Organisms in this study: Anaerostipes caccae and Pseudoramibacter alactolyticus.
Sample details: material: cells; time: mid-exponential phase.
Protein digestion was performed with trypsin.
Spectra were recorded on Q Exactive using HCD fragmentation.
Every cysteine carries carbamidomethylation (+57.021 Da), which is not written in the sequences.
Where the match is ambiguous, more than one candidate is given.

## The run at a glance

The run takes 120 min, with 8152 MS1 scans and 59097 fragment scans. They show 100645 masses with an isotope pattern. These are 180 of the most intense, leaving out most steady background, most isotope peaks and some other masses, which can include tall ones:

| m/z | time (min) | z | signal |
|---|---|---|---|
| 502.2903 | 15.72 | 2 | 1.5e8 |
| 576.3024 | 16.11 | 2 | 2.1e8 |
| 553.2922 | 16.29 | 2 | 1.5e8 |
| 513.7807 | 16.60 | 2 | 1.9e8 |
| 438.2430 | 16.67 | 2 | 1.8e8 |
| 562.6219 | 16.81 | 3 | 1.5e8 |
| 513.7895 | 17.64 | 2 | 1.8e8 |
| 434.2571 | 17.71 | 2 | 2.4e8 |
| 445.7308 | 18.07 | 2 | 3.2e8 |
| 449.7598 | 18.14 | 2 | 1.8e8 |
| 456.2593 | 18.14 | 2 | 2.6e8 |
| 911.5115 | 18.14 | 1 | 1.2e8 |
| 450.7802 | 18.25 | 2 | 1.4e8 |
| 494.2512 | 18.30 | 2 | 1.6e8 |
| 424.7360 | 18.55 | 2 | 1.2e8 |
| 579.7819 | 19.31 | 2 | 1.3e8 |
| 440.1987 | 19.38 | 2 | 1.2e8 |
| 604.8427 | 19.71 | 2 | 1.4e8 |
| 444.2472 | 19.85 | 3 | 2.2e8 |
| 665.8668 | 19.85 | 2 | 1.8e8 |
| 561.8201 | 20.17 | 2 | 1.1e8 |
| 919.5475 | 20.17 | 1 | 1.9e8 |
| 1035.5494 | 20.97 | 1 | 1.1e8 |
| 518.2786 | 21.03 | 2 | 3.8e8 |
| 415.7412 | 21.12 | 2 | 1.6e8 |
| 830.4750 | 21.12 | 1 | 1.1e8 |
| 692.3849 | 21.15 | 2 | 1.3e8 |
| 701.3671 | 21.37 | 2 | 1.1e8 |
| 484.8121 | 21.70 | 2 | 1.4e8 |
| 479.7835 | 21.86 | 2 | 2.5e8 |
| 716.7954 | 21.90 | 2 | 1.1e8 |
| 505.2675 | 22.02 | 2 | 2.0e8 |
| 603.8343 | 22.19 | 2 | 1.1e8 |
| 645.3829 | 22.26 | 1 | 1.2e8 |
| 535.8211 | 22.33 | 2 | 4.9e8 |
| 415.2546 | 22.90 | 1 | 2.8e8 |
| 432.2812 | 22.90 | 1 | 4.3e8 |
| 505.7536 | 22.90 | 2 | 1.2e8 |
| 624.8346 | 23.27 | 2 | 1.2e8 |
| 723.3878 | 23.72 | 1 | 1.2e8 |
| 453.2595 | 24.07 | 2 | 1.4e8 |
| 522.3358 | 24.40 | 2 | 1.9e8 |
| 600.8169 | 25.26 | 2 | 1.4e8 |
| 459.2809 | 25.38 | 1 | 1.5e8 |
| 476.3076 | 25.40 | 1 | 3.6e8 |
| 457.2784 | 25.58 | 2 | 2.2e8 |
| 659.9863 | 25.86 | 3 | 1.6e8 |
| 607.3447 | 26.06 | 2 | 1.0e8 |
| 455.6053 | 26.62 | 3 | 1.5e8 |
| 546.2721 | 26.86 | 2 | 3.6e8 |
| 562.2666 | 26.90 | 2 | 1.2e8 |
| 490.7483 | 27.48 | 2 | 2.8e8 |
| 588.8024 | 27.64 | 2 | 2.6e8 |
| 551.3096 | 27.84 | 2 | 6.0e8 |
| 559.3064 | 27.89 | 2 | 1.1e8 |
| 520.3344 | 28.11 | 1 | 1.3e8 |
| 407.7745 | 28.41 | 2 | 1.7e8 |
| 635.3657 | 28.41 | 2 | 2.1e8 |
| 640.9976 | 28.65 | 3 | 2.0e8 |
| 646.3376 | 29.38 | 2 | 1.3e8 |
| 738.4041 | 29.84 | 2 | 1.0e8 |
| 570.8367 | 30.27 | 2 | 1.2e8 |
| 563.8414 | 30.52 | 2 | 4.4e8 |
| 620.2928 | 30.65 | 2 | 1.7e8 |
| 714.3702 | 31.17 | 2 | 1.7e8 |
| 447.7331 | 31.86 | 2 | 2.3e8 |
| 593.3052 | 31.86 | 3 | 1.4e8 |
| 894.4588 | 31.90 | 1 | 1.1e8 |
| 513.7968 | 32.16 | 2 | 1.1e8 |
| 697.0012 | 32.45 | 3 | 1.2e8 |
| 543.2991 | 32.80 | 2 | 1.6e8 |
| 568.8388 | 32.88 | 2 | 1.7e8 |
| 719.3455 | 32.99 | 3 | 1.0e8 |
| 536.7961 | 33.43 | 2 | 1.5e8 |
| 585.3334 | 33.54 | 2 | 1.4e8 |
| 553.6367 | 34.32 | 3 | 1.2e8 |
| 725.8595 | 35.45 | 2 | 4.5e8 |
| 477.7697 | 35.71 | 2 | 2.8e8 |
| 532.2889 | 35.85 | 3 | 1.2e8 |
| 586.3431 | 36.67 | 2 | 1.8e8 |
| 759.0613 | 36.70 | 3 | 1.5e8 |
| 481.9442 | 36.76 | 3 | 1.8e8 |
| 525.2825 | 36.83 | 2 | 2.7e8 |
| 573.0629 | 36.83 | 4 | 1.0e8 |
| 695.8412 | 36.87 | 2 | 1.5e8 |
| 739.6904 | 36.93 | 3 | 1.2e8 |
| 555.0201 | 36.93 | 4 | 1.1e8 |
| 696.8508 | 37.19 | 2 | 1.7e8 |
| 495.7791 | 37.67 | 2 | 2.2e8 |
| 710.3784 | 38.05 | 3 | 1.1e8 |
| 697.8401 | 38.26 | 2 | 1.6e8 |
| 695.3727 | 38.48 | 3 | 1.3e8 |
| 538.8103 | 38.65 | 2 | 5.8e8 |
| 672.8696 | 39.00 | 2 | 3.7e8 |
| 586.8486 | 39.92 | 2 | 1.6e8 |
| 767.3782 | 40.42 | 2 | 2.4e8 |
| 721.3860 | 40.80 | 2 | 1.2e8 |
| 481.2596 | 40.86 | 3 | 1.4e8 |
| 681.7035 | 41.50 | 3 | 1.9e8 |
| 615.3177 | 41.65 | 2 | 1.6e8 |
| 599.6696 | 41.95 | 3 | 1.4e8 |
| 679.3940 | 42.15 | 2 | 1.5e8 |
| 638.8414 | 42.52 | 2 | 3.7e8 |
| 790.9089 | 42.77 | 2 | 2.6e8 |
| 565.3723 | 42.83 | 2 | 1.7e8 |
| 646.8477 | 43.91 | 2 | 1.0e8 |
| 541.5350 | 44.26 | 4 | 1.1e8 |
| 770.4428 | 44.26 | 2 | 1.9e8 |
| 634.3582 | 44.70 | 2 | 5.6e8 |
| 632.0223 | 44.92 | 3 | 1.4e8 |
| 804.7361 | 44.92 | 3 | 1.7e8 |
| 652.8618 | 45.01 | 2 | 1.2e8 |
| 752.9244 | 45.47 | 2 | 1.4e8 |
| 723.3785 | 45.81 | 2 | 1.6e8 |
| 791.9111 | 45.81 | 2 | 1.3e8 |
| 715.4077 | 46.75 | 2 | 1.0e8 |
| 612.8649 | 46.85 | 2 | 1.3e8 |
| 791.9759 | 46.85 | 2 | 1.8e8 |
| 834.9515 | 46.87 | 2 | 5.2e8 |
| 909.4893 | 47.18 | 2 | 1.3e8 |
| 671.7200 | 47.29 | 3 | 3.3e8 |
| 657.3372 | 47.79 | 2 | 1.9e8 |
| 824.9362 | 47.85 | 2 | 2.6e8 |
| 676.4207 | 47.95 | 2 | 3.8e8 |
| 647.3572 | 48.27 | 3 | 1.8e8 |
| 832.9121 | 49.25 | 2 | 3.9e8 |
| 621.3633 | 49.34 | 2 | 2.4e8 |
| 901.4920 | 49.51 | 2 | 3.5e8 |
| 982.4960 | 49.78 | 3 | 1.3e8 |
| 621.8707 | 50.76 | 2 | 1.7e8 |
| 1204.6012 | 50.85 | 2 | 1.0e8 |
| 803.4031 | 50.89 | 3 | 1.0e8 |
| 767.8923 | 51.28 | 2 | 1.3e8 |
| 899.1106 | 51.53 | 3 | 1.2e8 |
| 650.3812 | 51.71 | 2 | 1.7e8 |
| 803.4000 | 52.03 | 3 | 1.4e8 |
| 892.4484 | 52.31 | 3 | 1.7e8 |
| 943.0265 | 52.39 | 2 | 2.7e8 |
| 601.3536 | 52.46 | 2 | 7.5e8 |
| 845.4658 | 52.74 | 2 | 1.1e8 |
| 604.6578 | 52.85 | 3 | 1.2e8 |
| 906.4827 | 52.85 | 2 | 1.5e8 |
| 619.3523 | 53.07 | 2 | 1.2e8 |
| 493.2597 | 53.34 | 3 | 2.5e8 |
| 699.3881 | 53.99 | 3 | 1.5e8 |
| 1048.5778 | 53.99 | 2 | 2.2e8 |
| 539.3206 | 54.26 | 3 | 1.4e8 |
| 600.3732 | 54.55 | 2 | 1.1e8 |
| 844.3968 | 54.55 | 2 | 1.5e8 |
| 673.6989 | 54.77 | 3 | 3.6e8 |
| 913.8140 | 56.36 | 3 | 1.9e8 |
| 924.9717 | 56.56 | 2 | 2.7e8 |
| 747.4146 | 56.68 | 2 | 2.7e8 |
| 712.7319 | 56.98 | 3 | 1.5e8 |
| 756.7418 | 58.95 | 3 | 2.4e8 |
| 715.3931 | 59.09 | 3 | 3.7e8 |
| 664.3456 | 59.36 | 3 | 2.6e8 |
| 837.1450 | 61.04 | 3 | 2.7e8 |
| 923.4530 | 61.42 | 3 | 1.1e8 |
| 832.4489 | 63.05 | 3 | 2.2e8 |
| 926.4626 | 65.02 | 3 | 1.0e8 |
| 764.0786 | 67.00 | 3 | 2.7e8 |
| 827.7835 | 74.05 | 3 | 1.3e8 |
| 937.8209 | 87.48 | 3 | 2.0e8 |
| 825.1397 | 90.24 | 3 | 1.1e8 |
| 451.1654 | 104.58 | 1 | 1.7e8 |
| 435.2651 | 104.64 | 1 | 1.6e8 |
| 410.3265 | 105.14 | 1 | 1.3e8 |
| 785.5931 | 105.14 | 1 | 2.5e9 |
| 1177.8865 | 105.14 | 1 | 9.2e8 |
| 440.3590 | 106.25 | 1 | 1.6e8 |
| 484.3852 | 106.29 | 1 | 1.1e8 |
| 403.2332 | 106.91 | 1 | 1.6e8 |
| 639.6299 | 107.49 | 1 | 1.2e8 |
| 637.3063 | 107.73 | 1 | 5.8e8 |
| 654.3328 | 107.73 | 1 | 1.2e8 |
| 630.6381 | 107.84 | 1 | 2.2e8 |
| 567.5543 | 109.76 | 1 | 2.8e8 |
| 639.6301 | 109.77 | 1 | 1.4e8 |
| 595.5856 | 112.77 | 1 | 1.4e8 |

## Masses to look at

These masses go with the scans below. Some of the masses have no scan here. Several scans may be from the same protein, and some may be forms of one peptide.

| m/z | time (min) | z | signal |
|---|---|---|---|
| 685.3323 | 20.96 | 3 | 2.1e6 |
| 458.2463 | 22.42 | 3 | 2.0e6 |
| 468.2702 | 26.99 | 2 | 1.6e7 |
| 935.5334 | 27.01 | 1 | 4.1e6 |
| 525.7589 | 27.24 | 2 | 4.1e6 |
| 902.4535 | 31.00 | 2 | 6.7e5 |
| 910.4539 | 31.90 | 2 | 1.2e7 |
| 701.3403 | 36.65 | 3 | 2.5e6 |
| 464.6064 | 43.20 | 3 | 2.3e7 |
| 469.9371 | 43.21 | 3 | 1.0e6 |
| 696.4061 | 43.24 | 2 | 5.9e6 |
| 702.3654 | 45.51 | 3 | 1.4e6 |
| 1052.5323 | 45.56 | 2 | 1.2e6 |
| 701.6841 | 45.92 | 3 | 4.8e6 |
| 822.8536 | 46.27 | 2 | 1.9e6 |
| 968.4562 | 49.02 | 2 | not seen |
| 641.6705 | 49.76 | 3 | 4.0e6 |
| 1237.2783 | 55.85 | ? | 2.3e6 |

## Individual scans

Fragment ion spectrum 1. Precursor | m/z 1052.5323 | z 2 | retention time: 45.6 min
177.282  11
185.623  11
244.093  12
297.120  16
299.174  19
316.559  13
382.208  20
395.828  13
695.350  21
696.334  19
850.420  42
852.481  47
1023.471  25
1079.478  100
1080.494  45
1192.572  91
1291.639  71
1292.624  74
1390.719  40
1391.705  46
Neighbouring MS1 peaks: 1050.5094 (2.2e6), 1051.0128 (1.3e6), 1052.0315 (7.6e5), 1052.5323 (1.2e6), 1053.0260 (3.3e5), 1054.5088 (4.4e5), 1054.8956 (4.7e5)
Peak identities: 850.420 is y8, 1079.478 is y11 +GGD, 1192.572 is y12 +I, 1291.639 is y13 +V, 1390.719 is y14 +V, 297.120 is b3-18, 695.350 is b7-18, 1292.624 is b14-18, 299.174 is internal-QGI
Best candidate: EQGIDGLVVIGGDGSFQGAQR via the M+1 peak
ID confidence: 90%
From: ATP-dependent 6-phosphofructokinase (pfkA, B0MAK6, Anaerostipes caccae)

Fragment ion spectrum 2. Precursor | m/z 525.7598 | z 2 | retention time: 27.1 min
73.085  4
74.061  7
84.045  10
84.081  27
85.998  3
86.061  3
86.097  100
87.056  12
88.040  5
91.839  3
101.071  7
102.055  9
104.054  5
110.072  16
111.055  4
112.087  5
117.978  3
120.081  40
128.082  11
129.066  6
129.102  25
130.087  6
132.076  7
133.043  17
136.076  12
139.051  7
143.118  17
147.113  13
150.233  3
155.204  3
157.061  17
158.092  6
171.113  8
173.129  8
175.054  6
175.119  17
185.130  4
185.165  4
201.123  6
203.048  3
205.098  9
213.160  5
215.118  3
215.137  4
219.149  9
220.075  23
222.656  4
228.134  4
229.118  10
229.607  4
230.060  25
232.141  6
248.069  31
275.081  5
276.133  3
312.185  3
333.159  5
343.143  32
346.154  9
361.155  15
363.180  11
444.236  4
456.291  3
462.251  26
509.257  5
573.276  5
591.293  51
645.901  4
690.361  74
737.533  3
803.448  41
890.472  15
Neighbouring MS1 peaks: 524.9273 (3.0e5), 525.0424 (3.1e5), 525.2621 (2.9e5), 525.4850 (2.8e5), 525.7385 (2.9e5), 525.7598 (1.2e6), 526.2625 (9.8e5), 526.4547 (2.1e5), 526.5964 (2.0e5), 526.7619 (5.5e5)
Peak identities: 175.119 is y1 +R, 232.141 is y2 +G, 363.180 is y3 +M, 462.251 is y4 +V, 591.293 is y5 +E, 690.361 is y6 +V, 803.448 is y7 +I, 890.472 is y8 +S, 248.069 is b2 +CS, 361.155 is b3 +I, 158.092 is y1-17, 346.154 is y3-17, 444.236 is y4-18, 573.276 is y5-18, 230.060 is b2-18, 343.143 is b3-18, 133.043 is a1, 220.075 is a2, 333.159 is a3, 173.129 is internal-SI-28, 185.165 is internal-IV-28, 201.123 is internal-SI, 213.160 is internal-IV, 229.118 is internal-VE, 84.045 is Imm-E-18, 86.097 is Imm-L/I, 102.055 is Imm-E, 104.054 is Imm-M, 112.087 is Imm-R-17
Best candidate: CSIVEVMGR
ID confidence: 99%
From: ATP-dependent 6-phosphofructokinase (pfkA, B0MAK6, Anaerostipes caccae)

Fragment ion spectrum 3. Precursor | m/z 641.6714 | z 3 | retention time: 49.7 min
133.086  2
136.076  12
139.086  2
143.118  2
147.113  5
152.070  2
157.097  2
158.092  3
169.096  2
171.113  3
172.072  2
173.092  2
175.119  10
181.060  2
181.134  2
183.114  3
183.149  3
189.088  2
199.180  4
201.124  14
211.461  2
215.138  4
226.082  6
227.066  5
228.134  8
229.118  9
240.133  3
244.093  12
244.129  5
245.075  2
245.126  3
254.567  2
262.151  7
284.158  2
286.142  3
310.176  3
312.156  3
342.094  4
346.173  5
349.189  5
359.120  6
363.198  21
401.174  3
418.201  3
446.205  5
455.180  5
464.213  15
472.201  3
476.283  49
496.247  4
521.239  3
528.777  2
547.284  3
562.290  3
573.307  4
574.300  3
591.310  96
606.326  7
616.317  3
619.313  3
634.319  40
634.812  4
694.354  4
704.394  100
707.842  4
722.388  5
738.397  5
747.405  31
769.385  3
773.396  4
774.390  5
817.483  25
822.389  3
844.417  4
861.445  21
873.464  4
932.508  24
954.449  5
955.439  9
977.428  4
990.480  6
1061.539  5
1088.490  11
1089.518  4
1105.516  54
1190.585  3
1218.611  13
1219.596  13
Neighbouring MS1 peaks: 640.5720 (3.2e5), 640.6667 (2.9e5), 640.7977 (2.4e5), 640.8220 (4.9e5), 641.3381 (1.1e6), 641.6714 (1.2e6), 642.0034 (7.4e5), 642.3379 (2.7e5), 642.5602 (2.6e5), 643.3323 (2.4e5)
Peak identities: 175.119 is y1 +R, 262.151 is y2 +S, 363.198 is y3 +T, 476.283 is y4 +L, 591.310 is y5 +D, 704.394 is y6 +I, 817.483 is y7 +I, 932.508 is y8 +D, 1061.539 is y9 +E, 349.189 is b3 +KGY, 464.213 is b4 +N(deam), 521.239 is b5 +G, 634.319 is b6 +L, 747.405 is b7 +L, 861.445 is b8 +N, 990.480 is b9 +E, 1105.516 is b10 +D, 1218.611 is b11 +I, 158.092 is y1-17, 245.126 is y2-17, 346.173 is y3-17, 169.096 is b2-17, 446.205 is b4-18, 844.417 is b8-17, 1088.490 is b10-17, 606.326 is a6, 143.118 is internal-GL-28, 171.113 is internal-GL, 189.088 is internal-TS, 201.124 is internal-DI-28, 215.138 is internal-LT, 226.082 is internal-NE-18, 227.066 is internal-ED-18, 228.134 is internal-LN, 229.118 is internal-DI, 244.093 is internal-NE, 245.075 is internal-ED, 286.142 is internal-N(deam)GL, 359.120 is internal-NED, 472.201 is internal-LNED, 136.076 is Imm-Y
Best candidate: KGYN(deam)GLLNEDIIDLTSR via the M+1 peak
ID confidence: 90%
From: ATP-dependent 6-phosphofructokinase (pfkA, B0MAK6, Anaerostipes caccae)

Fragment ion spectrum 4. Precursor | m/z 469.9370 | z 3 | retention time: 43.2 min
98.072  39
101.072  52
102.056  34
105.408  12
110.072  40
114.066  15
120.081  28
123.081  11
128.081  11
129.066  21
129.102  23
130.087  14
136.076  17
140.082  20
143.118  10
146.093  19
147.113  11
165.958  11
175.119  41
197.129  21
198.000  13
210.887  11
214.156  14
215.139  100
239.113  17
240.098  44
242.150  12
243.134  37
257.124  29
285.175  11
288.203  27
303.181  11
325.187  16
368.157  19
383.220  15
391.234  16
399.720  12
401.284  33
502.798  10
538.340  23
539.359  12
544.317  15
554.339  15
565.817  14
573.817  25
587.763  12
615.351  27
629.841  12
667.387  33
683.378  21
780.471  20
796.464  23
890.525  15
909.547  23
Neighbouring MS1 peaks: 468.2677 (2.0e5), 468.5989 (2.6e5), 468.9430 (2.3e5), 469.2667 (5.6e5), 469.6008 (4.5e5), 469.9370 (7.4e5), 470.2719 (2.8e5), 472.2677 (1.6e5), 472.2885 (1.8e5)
Peak identities: 175.119 is y1 +R, 288.203 is y2 +L, 401.284 is y3 +L, 554.339 is y4 +H(ox), 683.378 is y5 +E, 796.464 is y6 +I, 909.547 is y7 +I, 243.134 is b2 +LE, 215.139 is a2, 101.072 is Imm-Q, 102.056 is Imm-E, 110.072 is Imm-H
Best candidate: LEQQIIEH(ox)LLR
ID confidence: 70%
From: ATP-dependent 6-phosphofructokinase (pfkA, B0MAK6, Anaerostipes caccae), if the peptide is right

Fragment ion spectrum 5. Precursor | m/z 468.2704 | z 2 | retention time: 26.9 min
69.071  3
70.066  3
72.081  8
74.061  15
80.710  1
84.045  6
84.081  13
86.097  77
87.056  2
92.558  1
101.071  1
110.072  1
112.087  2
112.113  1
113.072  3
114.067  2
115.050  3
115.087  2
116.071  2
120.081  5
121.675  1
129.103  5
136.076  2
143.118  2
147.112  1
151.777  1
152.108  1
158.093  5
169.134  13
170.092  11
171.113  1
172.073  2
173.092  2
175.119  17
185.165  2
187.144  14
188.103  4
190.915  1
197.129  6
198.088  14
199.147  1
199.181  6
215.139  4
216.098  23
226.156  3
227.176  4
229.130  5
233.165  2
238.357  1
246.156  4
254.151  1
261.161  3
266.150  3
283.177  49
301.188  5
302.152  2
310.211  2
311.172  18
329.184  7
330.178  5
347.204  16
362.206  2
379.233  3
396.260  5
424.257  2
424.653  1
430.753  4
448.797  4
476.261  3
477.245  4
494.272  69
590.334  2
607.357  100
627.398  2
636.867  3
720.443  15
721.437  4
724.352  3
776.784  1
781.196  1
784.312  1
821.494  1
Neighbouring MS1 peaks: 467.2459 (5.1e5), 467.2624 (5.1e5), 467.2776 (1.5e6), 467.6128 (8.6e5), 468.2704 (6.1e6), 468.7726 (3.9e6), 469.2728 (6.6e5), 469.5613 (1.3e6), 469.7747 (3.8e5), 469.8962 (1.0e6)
Peak identities: 175.119 is y1 +R, 246.156 is y2 +A, 347.204 is y3 +T, 494.272 is y4 +F, 607.357 is y5 +L, 720.443 is y6 +I, 821.494 is y7 +T, 115.050 is b2 +GG, 216.098 is b3 +T, 329.184 is b4 +I, 158.093 is y1-17, 229.130 is y2-17, 330.178 is y3-17, 476.261 is y4-18, 477.245 is y4-17, 590.334 is y5-17, 430.753 is y8-18^2+, 198.088 is b3-18, 311.172 is b4-18, 424.257 is b5-18, 87.056 is a2, 188.103 is a3, 301.188 is a4, 173.092 is internal-TA, 187.144 is internal-TI-28, 197.129 is internal-TI-18, 199.181 is internal-IL-28, 215.139 is internal-TI, 227.176 is internal-IL, 233.165 is internal-LF-28, 261.161 is internal-LF, 362.206 is internal-LFT, 74.061 is Imm-T, 86.097 is Imm-L/I, 112.087 is Imm-R-17, 120.081 is Imm-F
Best candidate: GGTILFTAR
ID confidence: 99%
From: ATP-dependent 6-phosphofructokinase (pfkA, B0MAK6, Anaerostipes caccae)

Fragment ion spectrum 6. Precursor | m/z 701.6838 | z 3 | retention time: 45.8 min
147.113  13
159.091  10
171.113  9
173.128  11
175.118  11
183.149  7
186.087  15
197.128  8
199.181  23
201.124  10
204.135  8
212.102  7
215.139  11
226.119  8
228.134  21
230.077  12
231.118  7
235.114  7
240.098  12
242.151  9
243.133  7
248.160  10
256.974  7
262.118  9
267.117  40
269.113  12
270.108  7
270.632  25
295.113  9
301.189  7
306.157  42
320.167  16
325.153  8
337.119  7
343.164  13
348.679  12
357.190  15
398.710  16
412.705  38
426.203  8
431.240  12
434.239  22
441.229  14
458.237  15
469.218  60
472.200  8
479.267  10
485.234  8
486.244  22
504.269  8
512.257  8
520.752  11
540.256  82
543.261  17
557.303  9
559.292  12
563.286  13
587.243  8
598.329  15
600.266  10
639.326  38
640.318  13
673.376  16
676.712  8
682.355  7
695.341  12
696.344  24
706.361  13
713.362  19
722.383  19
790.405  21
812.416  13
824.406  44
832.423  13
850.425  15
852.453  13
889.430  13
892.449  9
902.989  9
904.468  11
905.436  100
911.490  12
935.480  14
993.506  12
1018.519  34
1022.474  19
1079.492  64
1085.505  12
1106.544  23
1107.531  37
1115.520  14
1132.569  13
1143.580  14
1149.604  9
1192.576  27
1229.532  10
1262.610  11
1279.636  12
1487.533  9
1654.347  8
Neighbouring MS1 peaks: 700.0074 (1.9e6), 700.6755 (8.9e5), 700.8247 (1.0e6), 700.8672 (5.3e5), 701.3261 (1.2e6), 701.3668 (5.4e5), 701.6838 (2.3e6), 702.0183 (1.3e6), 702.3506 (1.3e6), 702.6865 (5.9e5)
Peak identities: 175.118 is y1 +R, 431.240 is y4 +GAQ, 559.292 is y5 +Q, 706.361 is y6 +F, 850.425 is y8 +GS, 1022.474 is y10 +GD, 1079.492 is y11 +G, 540.256 is y11^2+, 1192.576 is y12 +I, 600.266 is b6, 713.362 is b7 +L, 812.416 is b8 +V, 911.490 is b9 +V, 357.190 is y3-17, 832.423 is y8-18, 240.098 is b2-18, 695.341 is b7-18
Best candidate: EQGIDGLVVIGGDGSFQGAQR
ID confidence: 90%
From: ATP-dependent 6-phosphofructokinase (pfkA, B0MAK6, Anaerostipes caccae)

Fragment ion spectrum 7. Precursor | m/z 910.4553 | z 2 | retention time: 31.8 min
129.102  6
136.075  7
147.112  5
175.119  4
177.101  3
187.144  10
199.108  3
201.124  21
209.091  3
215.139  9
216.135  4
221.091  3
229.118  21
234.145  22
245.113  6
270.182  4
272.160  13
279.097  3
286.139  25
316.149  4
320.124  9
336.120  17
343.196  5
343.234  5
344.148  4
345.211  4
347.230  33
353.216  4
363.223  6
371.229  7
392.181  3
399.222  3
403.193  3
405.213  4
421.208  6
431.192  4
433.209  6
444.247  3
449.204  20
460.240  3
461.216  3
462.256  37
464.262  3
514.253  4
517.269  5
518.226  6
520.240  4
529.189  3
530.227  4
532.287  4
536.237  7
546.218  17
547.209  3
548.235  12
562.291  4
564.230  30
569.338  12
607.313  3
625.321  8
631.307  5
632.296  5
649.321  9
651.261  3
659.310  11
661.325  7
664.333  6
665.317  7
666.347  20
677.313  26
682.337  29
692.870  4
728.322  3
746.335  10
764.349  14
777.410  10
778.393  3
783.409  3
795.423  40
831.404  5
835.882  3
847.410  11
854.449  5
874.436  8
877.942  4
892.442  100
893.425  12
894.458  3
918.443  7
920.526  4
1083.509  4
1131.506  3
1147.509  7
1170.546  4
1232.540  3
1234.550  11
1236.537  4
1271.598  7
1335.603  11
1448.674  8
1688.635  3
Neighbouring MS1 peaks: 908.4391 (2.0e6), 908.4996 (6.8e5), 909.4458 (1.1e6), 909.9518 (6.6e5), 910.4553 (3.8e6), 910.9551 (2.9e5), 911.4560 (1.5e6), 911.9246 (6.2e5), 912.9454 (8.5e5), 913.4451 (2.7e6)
Peak identities: 175.119 is y1 +R, 532.287 is y5, 847.410 is y8 +PAM(ox), 918.443 is y9 +A, 1147.509 is y12 +GGD, 1234.550 is y13 +S, 1335.603 is y14 +T, 1448.674 is y15 +L, 215.139 is b2 +TI, 272.160 is b3 +G, 371.229 is b4 +V, 783.409 is y8-64, 854.449 is y9-64, 1170.546 is y13-64, 1271.598 is y14-64, 353.216 is b4-18, 187.144 is a2, 343.234 is a4
Best candidate: TIGVLTSGGDAPAM(ox)NAATR via the M+1 peak
ID confidence: 85%
From: ATP-dependent 6-phosphofructokinase (pfkA, B0MAK6, Anaerostipes caccae)

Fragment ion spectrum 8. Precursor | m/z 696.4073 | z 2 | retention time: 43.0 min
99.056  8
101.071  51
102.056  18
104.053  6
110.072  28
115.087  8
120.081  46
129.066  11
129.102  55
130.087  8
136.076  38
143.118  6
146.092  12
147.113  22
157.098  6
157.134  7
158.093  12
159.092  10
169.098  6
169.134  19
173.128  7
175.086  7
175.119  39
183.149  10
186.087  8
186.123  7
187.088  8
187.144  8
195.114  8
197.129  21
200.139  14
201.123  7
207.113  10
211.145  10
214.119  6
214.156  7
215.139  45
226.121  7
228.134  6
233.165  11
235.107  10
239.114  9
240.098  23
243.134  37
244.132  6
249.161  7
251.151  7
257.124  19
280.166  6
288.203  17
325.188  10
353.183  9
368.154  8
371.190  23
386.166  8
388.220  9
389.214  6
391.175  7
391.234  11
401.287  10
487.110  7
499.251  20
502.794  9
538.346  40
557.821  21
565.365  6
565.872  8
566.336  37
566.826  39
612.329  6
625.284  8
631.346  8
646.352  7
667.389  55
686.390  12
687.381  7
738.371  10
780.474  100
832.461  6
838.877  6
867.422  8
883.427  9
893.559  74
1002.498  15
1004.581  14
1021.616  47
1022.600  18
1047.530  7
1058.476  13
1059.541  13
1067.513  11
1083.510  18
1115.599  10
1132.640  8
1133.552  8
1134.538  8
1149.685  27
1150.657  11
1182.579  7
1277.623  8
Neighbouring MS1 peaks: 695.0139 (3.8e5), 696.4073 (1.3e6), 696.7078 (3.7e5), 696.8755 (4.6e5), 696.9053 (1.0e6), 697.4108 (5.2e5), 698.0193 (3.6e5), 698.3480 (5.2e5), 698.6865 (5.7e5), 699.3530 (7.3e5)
Peak identities: 175.119 is y1 +R, 288.203 is y2 +L, 401.287 is y3 +L, 538.346 is y4 +H, 667.389 is y5 +E, 780.474 is y6 +I, 893.559 is y7 +I, 1021.616 is y8 +Q, 1149.685 is y9 +Q, 243.134 is b2 +LE, 371.190 is b3 +Q, 499.251 is b4 +Q, 158.093 is y1-17, 1004.581 is y8-17, 502.794 is y8-17^2+, 1132.640 is y9-17, 566.336 is y9-18^2+, 566.826 is y9-17^2+, 631.346 is y10-17^2+, 353.183 is b3-18, 215.139 is a2, 251.151 is internal-HL, 257.124 is internal-QQ, 368.154 is internal-EQQ-18, 386.166 is internal-EQQ, 101.071 is Imm-Q, 102.056 is Imm-E, 110.072 is Imm-H
Best candidate: LEQQIIEHLLR
ID confidence: 99%
From: ATP-dependent 6-phosphofructokinase (pfkA, B0MAK6, Anaerostipes caccae)

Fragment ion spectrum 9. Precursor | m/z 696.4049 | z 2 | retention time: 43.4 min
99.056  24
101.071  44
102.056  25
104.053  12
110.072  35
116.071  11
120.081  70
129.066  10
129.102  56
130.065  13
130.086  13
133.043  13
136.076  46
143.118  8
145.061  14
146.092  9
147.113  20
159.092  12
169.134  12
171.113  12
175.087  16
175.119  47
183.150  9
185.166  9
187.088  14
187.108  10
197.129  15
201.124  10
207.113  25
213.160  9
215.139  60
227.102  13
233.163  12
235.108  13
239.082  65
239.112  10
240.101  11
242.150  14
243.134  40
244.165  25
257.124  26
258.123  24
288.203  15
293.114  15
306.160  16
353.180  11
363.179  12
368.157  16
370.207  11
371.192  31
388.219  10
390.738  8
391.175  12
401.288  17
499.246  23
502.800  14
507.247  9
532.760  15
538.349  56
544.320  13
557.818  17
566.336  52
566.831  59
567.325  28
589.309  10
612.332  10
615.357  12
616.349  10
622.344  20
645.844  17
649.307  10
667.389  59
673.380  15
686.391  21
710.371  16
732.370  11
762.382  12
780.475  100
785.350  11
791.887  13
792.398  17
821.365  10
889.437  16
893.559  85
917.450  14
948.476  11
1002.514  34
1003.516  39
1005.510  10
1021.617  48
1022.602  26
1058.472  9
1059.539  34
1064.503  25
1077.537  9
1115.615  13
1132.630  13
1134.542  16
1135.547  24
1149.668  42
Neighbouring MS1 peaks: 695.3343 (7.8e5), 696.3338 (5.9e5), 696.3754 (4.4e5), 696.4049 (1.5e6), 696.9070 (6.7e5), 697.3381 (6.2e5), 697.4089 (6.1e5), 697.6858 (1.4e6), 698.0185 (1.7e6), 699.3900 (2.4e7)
Same precursor as scan 8 and at about the same time. Shared peaks include that scan's y2, y3, y4, y5, y6, y7, y8 and y9.
Peak identities: 175.119 is y1 +R, 288.203 is y2 +L, 401.288 is y3 +L, 538.349 is y4 +H, 667.389 is y5 +E, 780.475 is y6 +I, 390.738 is y6^2+, 893.559 is y7 +I, 1021.617 is y8 +Q, 1149.668 is y9 +Q, 243.134 is b2 +LE, 371.192 is b3 +Q, 499.246 is b4 +Q, 612.332 is b5 +I, 502.800 is y8-17^2+, 566.336 is y9-18^2+, 566.831 is y9-17^2+, 353.180 is b3-18, 215.139 is a2, 370.207 is internal-QQI, 101.071 is Imm-Q, 102.056 is Imm-E, 110.072 is Imm-H
Best candidate: LEQQIIEHLLR
ID confidence: 99%
From: ATP-dependent 6-phosphofructokinase (pfkA, B0MAK6, Anaerostipes caccae)

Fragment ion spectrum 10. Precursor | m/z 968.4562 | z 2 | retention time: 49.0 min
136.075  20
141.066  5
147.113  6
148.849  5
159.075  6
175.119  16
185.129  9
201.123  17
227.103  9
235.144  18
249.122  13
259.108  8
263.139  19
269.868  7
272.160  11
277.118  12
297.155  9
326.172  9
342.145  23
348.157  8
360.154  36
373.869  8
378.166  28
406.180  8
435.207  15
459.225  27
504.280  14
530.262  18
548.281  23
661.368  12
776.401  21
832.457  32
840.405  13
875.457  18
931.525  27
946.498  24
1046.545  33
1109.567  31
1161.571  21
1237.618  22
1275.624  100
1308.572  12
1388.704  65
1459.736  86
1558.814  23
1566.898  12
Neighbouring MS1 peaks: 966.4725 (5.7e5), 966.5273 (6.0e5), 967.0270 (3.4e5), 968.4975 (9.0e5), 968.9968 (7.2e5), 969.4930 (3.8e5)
Peak identities: 147.113 is y1 +K, 435.207 is y4 +CAG, 548.281 is y5 +L, 661.368 is y6 +L, 776.401 is y7 +D, 875.457 is y8 +V, 946.498 is y9 +A, 1109.567 is y10 +Y, 1237.618 is y12 +GA, 263.139 is b2 +VY, 235.144 is a2, 136.075 is Imm-Y
Best candidate: VYASMM(ox)GAYAVDLLCAGK
ID confidence: 60%
Could also be: VYASM(ox)MGAYAVDLLCAGK (35%)
Too few site-determining ions to place the modification firmly.
From: ATP-dependent 6-phosphofructokinase (pfkA, B0MAK6, Anaerostipes caccae)
Probably co-isolated: EFTVAINDDVTNLSLER [z=2] - 175.119 is y1, 277.118 is b2, 378.166 is b3, 504.280 is y4, 931.525 is y8, 1046.545 is y9, 1161.571 is y10, 1275.624 is y11, 1388.704 is y12, 1459.736 is y13, 1558.814 is y14

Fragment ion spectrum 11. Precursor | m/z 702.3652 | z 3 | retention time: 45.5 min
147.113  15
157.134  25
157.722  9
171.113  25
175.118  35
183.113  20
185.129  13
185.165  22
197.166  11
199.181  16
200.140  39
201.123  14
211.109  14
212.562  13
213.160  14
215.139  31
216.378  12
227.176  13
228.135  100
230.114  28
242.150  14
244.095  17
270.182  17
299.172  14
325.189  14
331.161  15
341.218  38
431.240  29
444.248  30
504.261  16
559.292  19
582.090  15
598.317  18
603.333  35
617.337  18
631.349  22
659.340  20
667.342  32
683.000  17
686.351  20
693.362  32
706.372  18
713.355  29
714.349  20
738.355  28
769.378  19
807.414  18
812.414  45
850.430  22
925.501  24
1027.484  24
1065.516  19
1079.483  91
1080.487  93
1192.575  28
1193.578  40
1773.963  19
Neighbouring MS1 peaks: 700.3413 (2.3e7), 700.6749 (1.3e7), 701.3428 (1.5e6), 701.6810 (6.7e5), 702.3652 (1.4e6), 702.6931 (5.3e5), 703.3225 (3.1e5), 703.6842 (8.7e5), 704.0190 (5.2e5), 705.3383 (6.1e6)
Peak identities: 175.118 is y1 +R, 431.240 is y4 +GAQ, 559.292 is y5 +Q, 706.372 is y6 +F, 850.430 is y8 +GS, 1079.483 is y11 +GGD, 1192.575 is y12 +I, 713.355 is b7, 812.414 is b8 +V, 230.114 is a2, 228.135 is internal-IGG, 270.182 is internal-GLV, 299.172 is internal-QGI, 1080.487 is y11 13C, 1193.578 is y12 13C
Best candidate: EQGIDGLVVIGGDGSFQGAQR via the M+2 peak
ID confidence: 90%
From: ATP-dependent 6-phosphofructokinase (pfkA, B0MAK6, Anaerostipes caccae)

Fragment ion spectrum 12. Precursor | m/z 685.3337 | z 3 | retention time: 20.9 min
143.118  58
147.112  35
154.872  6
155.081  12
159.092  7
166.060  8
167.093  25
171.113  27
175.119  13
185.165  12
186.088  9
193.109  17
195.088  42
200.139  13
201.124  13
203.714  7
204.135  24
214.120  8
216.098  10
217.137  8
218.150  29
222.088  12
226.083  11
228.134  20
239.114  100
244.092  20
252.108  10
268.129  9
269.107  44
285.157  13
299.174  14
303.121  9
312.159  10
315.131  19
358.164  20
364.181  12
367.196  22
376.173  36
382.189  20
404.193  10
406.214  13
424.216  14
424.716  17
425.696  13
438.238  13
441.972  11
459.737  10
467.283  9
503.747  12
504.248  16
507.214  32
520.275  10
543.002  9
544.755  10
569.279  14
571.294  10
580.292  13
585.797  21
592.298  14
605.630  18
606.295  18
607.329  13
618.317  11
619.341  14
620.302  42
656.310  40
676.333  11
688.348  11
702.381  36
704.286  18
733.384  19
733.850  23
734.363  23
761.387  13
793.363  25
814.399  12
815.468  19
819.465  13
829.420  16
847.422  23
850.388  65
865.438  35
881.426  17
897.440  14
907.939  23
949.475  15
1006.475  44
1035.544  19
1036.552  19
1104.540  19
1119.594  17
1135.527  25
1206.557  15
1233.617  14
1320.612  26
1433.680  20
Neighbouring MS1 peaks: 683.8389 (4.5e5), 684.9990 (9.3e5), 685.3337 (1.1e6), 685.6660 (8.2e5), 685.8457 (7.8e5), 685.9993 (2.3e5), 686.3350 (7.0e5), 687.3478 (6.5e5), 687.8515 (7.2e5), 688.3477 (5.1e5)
Peak identities: 147.112 is y1 +K, 218.150 is y2 +A, 406.214 is y4 +GM, 569.279 is y5 +Y, 656.310 is y6 +S, 793.363 is y7 +H, 850.388 is y8 +G, 425.696 is y8^2+, 949.475 is y9 +V, 1006.475 is y10 +G, 503.747 is y10^2+, 1135.527 is y11 +E, 1206.557 is y12 +A, 1320.612 is y13 +N, 1433.680 is y14 +I, 907.939 is y17^2+ +HMI, 605.630 is y17^3+, 239.114 is b2 +TH, 376.173 is b3 +H, 507.214 is b4 +M, 620.302 is b5 +I, 733.384 is b6 +I, 367.196 is b6^2+, 847.422 is b7 +N, 424.216 is b7^2+, 459.737 is b8^2+ +A, 1104.540 is b10 +EG, 200.139 is y2-18, 201.124 is y2-17, 358.164 is b3-18, 829.420 is b7-18, 733.850 is b14-18^2+, 167.093 is internal-GH-28, 186.088 is internal-NA, 195.088 is internal-GH, 214.120 is internal-GVG, 228.134 is internal-IN, 269.107 is internal-HM, 299.174 is internal-INA, 315.131 is internal-NAE, 382.189 is internal-HMI, 424.716 is b7^2+ 13C, 504.248 is y10^2+ 13C
Best candidate: THHMIINAEGVGHSYGMAK via the M+1 peak
ID confidence: 99%
From: ATP-dependent 6-phosphofructokinase (pfkA, B0MAK6, Anaerostipes caccae)

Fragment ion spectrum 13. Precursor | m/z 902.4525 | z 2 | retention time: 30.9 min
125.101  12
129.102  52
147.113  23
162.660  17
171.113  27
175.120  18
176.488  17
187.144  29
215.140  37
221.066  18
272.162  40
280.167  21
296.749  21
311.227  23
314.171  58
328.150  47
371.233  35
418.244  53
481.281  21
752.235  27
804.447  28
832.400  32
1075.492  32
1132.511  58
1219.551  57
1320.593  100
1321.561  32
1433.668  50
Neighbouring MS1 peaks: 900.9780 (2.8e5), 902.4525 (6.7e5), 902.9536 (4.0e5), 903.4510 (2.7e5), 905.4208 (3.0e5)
Peak identities: 175.120 is y1 +R, 418.244 is y4 +AAT, 832.400 is y8, 1075.492 is y11 +GDA, 1132.511 is y12 +G, 1219.551 is y13 +S, 1320.593 is y14 +T, 1433.668 is y15 +L, 215.140 is b2 +TI, 272.162 is b3 +G, 371.233 is b4 +V, 187.144 is a2, 171.113 is internal-IG
Best candidate: TIGVLTSGGDAPAMN(deam)AATR
ID confidence: 98%
From: ATP-dependent 6-phosphofructokinase (pfkA, B0MAK6, Anaerostipes caccae)

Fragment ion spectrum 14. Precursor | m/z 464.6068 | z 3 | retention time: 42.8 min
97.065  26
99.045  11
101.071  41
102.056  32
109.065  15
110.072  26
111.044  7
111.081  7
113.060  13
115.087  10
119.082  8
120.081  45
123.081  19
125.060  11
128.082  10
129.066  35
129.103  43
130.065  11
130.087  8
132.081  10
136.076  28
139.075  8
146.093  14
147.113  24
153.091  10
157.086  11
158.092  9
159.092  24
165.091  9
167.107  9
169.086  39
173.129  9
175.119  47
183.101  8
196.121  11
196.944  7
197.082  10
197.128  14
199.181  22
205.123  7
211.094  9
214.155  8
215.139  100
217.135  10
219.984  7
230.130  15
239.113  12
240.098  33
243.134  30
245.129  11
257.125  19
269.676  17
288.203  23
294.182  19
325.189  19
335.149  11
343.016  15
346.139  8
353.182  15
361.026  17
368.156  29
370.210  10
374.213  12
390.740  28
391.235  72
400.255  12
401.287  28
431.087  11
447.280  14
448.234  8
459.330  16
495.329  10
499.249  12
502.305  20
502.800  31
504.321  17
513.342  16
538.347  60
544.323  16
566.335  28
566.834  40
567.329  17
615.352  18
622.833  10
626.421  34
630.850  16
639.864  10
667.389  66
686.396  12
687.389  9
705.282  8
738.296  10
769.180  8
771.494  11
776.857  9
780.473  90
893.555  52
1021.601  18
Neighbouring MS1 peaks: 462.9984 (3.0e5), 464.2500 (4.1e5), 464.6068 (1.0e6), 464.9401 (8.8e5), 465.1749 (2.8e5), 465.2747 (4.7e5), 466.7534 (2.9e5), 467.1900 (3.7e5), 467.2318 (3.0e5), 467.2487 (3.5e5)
The same neutral mass as scan 8, at another charge and at about the same time. Shared peaks include that scan's b4, y1, y2, y3, y4, y5, y6 and y7.
Peak identities: 175.119 is y1 +R, 288.203 is y2 +L, 401.287 is y3 +L, 538.347 is y4 +H, 269.676 is y4^2+, 667.389 is y5 +E, 780.473 is y6 +I, 390.740 is y6^2+, 893.555 is y7 +I, 447.280 is y7^2+, 639.864 is y10^2+ +EQQ, 243.134 is b2 +LE, 499.249 is b4 +QQ, 158.092 is y1-17, 325.189 is y5-18^2+, 502.305 is y8-18^2+, 502.800 is y8-17^2+, 566.335 is y9-18^2+, 630.850 is y10-18^2+, 353.182 is b3-18, 215.139 is a2, 257.125 is internal-QQ, 370.210 is internal-QQI, 101.071 is Imm-Q, 102.056 is Imm-E, 110.072 is Imm-H
Best candidate: LEQQIIEHLLR
ID confidence: 99%
From: ATP-dependent 6-phosphofructokinase (pfkA, B0MAK6, Anaerostipes caccae)

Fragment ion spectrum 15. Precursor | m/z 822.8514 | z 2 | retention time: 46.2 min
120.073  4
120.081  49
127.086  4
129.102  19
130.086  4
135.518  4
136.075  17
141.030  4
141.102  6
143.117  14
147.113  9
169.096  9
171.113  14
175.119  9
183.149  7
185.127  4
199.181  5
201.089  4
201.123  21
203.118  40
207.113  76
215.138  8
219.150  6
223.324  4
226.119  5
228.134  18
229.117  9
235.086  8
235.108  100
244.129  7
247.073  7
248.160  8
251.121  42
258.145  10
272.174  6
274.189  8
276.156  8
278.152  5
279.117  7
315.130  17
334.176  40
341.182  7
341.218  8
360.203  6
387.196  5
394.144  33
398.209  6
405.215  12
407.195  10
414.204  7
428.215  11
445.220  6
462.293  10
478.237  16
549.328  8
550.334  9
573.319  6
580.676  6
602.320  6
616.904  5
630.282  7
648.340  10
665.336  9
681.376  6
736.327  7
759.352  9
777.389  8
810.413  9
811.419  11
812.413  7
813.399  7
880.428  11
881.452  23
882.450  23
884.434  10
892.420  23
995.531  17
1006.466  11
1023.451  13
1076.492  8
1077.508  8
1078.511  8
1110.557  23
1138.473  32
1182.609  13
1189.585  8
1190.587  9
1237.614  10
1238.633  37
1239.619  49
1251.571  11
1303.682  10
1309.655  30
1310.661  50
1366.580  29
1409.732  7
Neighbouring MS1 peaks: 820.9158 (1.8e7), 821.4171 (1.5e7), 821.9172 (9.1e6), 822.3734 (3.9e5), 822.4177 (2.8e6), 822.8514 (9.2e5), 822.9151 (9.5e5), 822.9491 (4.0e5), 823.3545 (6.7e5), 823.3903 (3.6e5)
Peak identities: 147.113 is y1 +K, 276.156 is y2 +E, 407.195 is y3 +M, 478.237 is y4 +A, 648.340 is y6 +GL, 777.389 is y7 +E, 892.420 is y8 +D, 1023.451 is y9 +M, 1138.473 is y10 +D, 1251.571 is y11 +I, 1366.580 is y12 +D, 279.117 is b2 +FM, 394.144 is b3 +D, 129.102 is y1-18, 130.086 is y1-17, 258.145 is y2-18, 251.121 is a2, 120.081 is Imm-F
Best candidate: FMDIDMDEGLAMEK
ID confidence: 99%
From: ATP-dependent 6-phosphofructokinase (pfkA, B0MAK6, Anaerostipes caccae)

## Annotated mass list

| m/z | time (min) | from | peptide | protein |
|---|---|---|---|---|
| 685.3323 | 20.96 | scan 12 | THHMIINAEGVGHSYGMAK via the M+1 peak | pfkA |
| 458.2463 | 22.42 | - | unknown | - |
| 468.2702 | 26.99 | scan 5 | GGTILFTAR | pfkA |
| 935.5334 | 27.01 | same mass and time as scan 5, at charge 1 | GGTILFTAR | pfkA |
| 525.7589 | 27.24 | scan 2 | CSIVEVMGR | pfkA |
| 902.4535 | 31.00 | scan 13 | TIGVLTSGGDAPAMN(deam)AATR | pfkA |
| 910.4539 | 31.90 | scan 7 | TIGVLTSGGDAPAM(ox)NAATR via the M+1 peak | pfkA |
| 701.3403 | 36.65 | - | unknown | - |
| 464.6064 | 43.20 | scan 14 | LEQQIIEHLLR | pfkA |
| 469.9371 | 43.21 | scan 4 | LEQQIIEH(ox)LLR (uncertain) | pfkA, if the peptide is right |
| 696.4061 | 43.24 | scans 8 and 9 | LEQQIIEHLLR | pfkA |
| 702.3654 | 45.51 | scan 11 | EQGIDGLVVIGGDGSFQGAQR via the M+2 peak | pfkA |
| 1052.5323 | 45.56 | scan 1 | EQGIDGLVVIGGDGSFQGAQR via the M+1 peak | pfkA |
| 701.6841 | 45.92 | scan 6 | EQGIDGLVVIGGDGSFQGAQR | pfkA |
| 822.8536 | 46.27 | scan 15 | FMDIDMDEGLAMEK | pfkA |
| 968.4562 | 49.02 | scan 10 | VYASMM(ox)GAYAVDLLCAGK (site uncertain) | pfkA |
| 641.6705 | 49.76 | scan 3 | KGYN(deam)GLLNEDIIDLTSR via the M+1 peak | pfkA |
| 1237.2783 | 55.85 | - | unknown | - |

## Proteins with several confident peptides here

- Scans 1, 2, 3, 5, 6, 7, 8, 9, 10, 11, 12, 13, 14 and 15: 9 peptides of ATP-dependent 6-phosphofructokinase (pfkA, B0MAK6, Anaerostipes caccae). These scans cover residues 8-26, 44-60, 69-77, 96-116, 168-176, 207-217, 224-242, 272-289 and 301-314 of its 329 residues. Scan 4 may belong here too.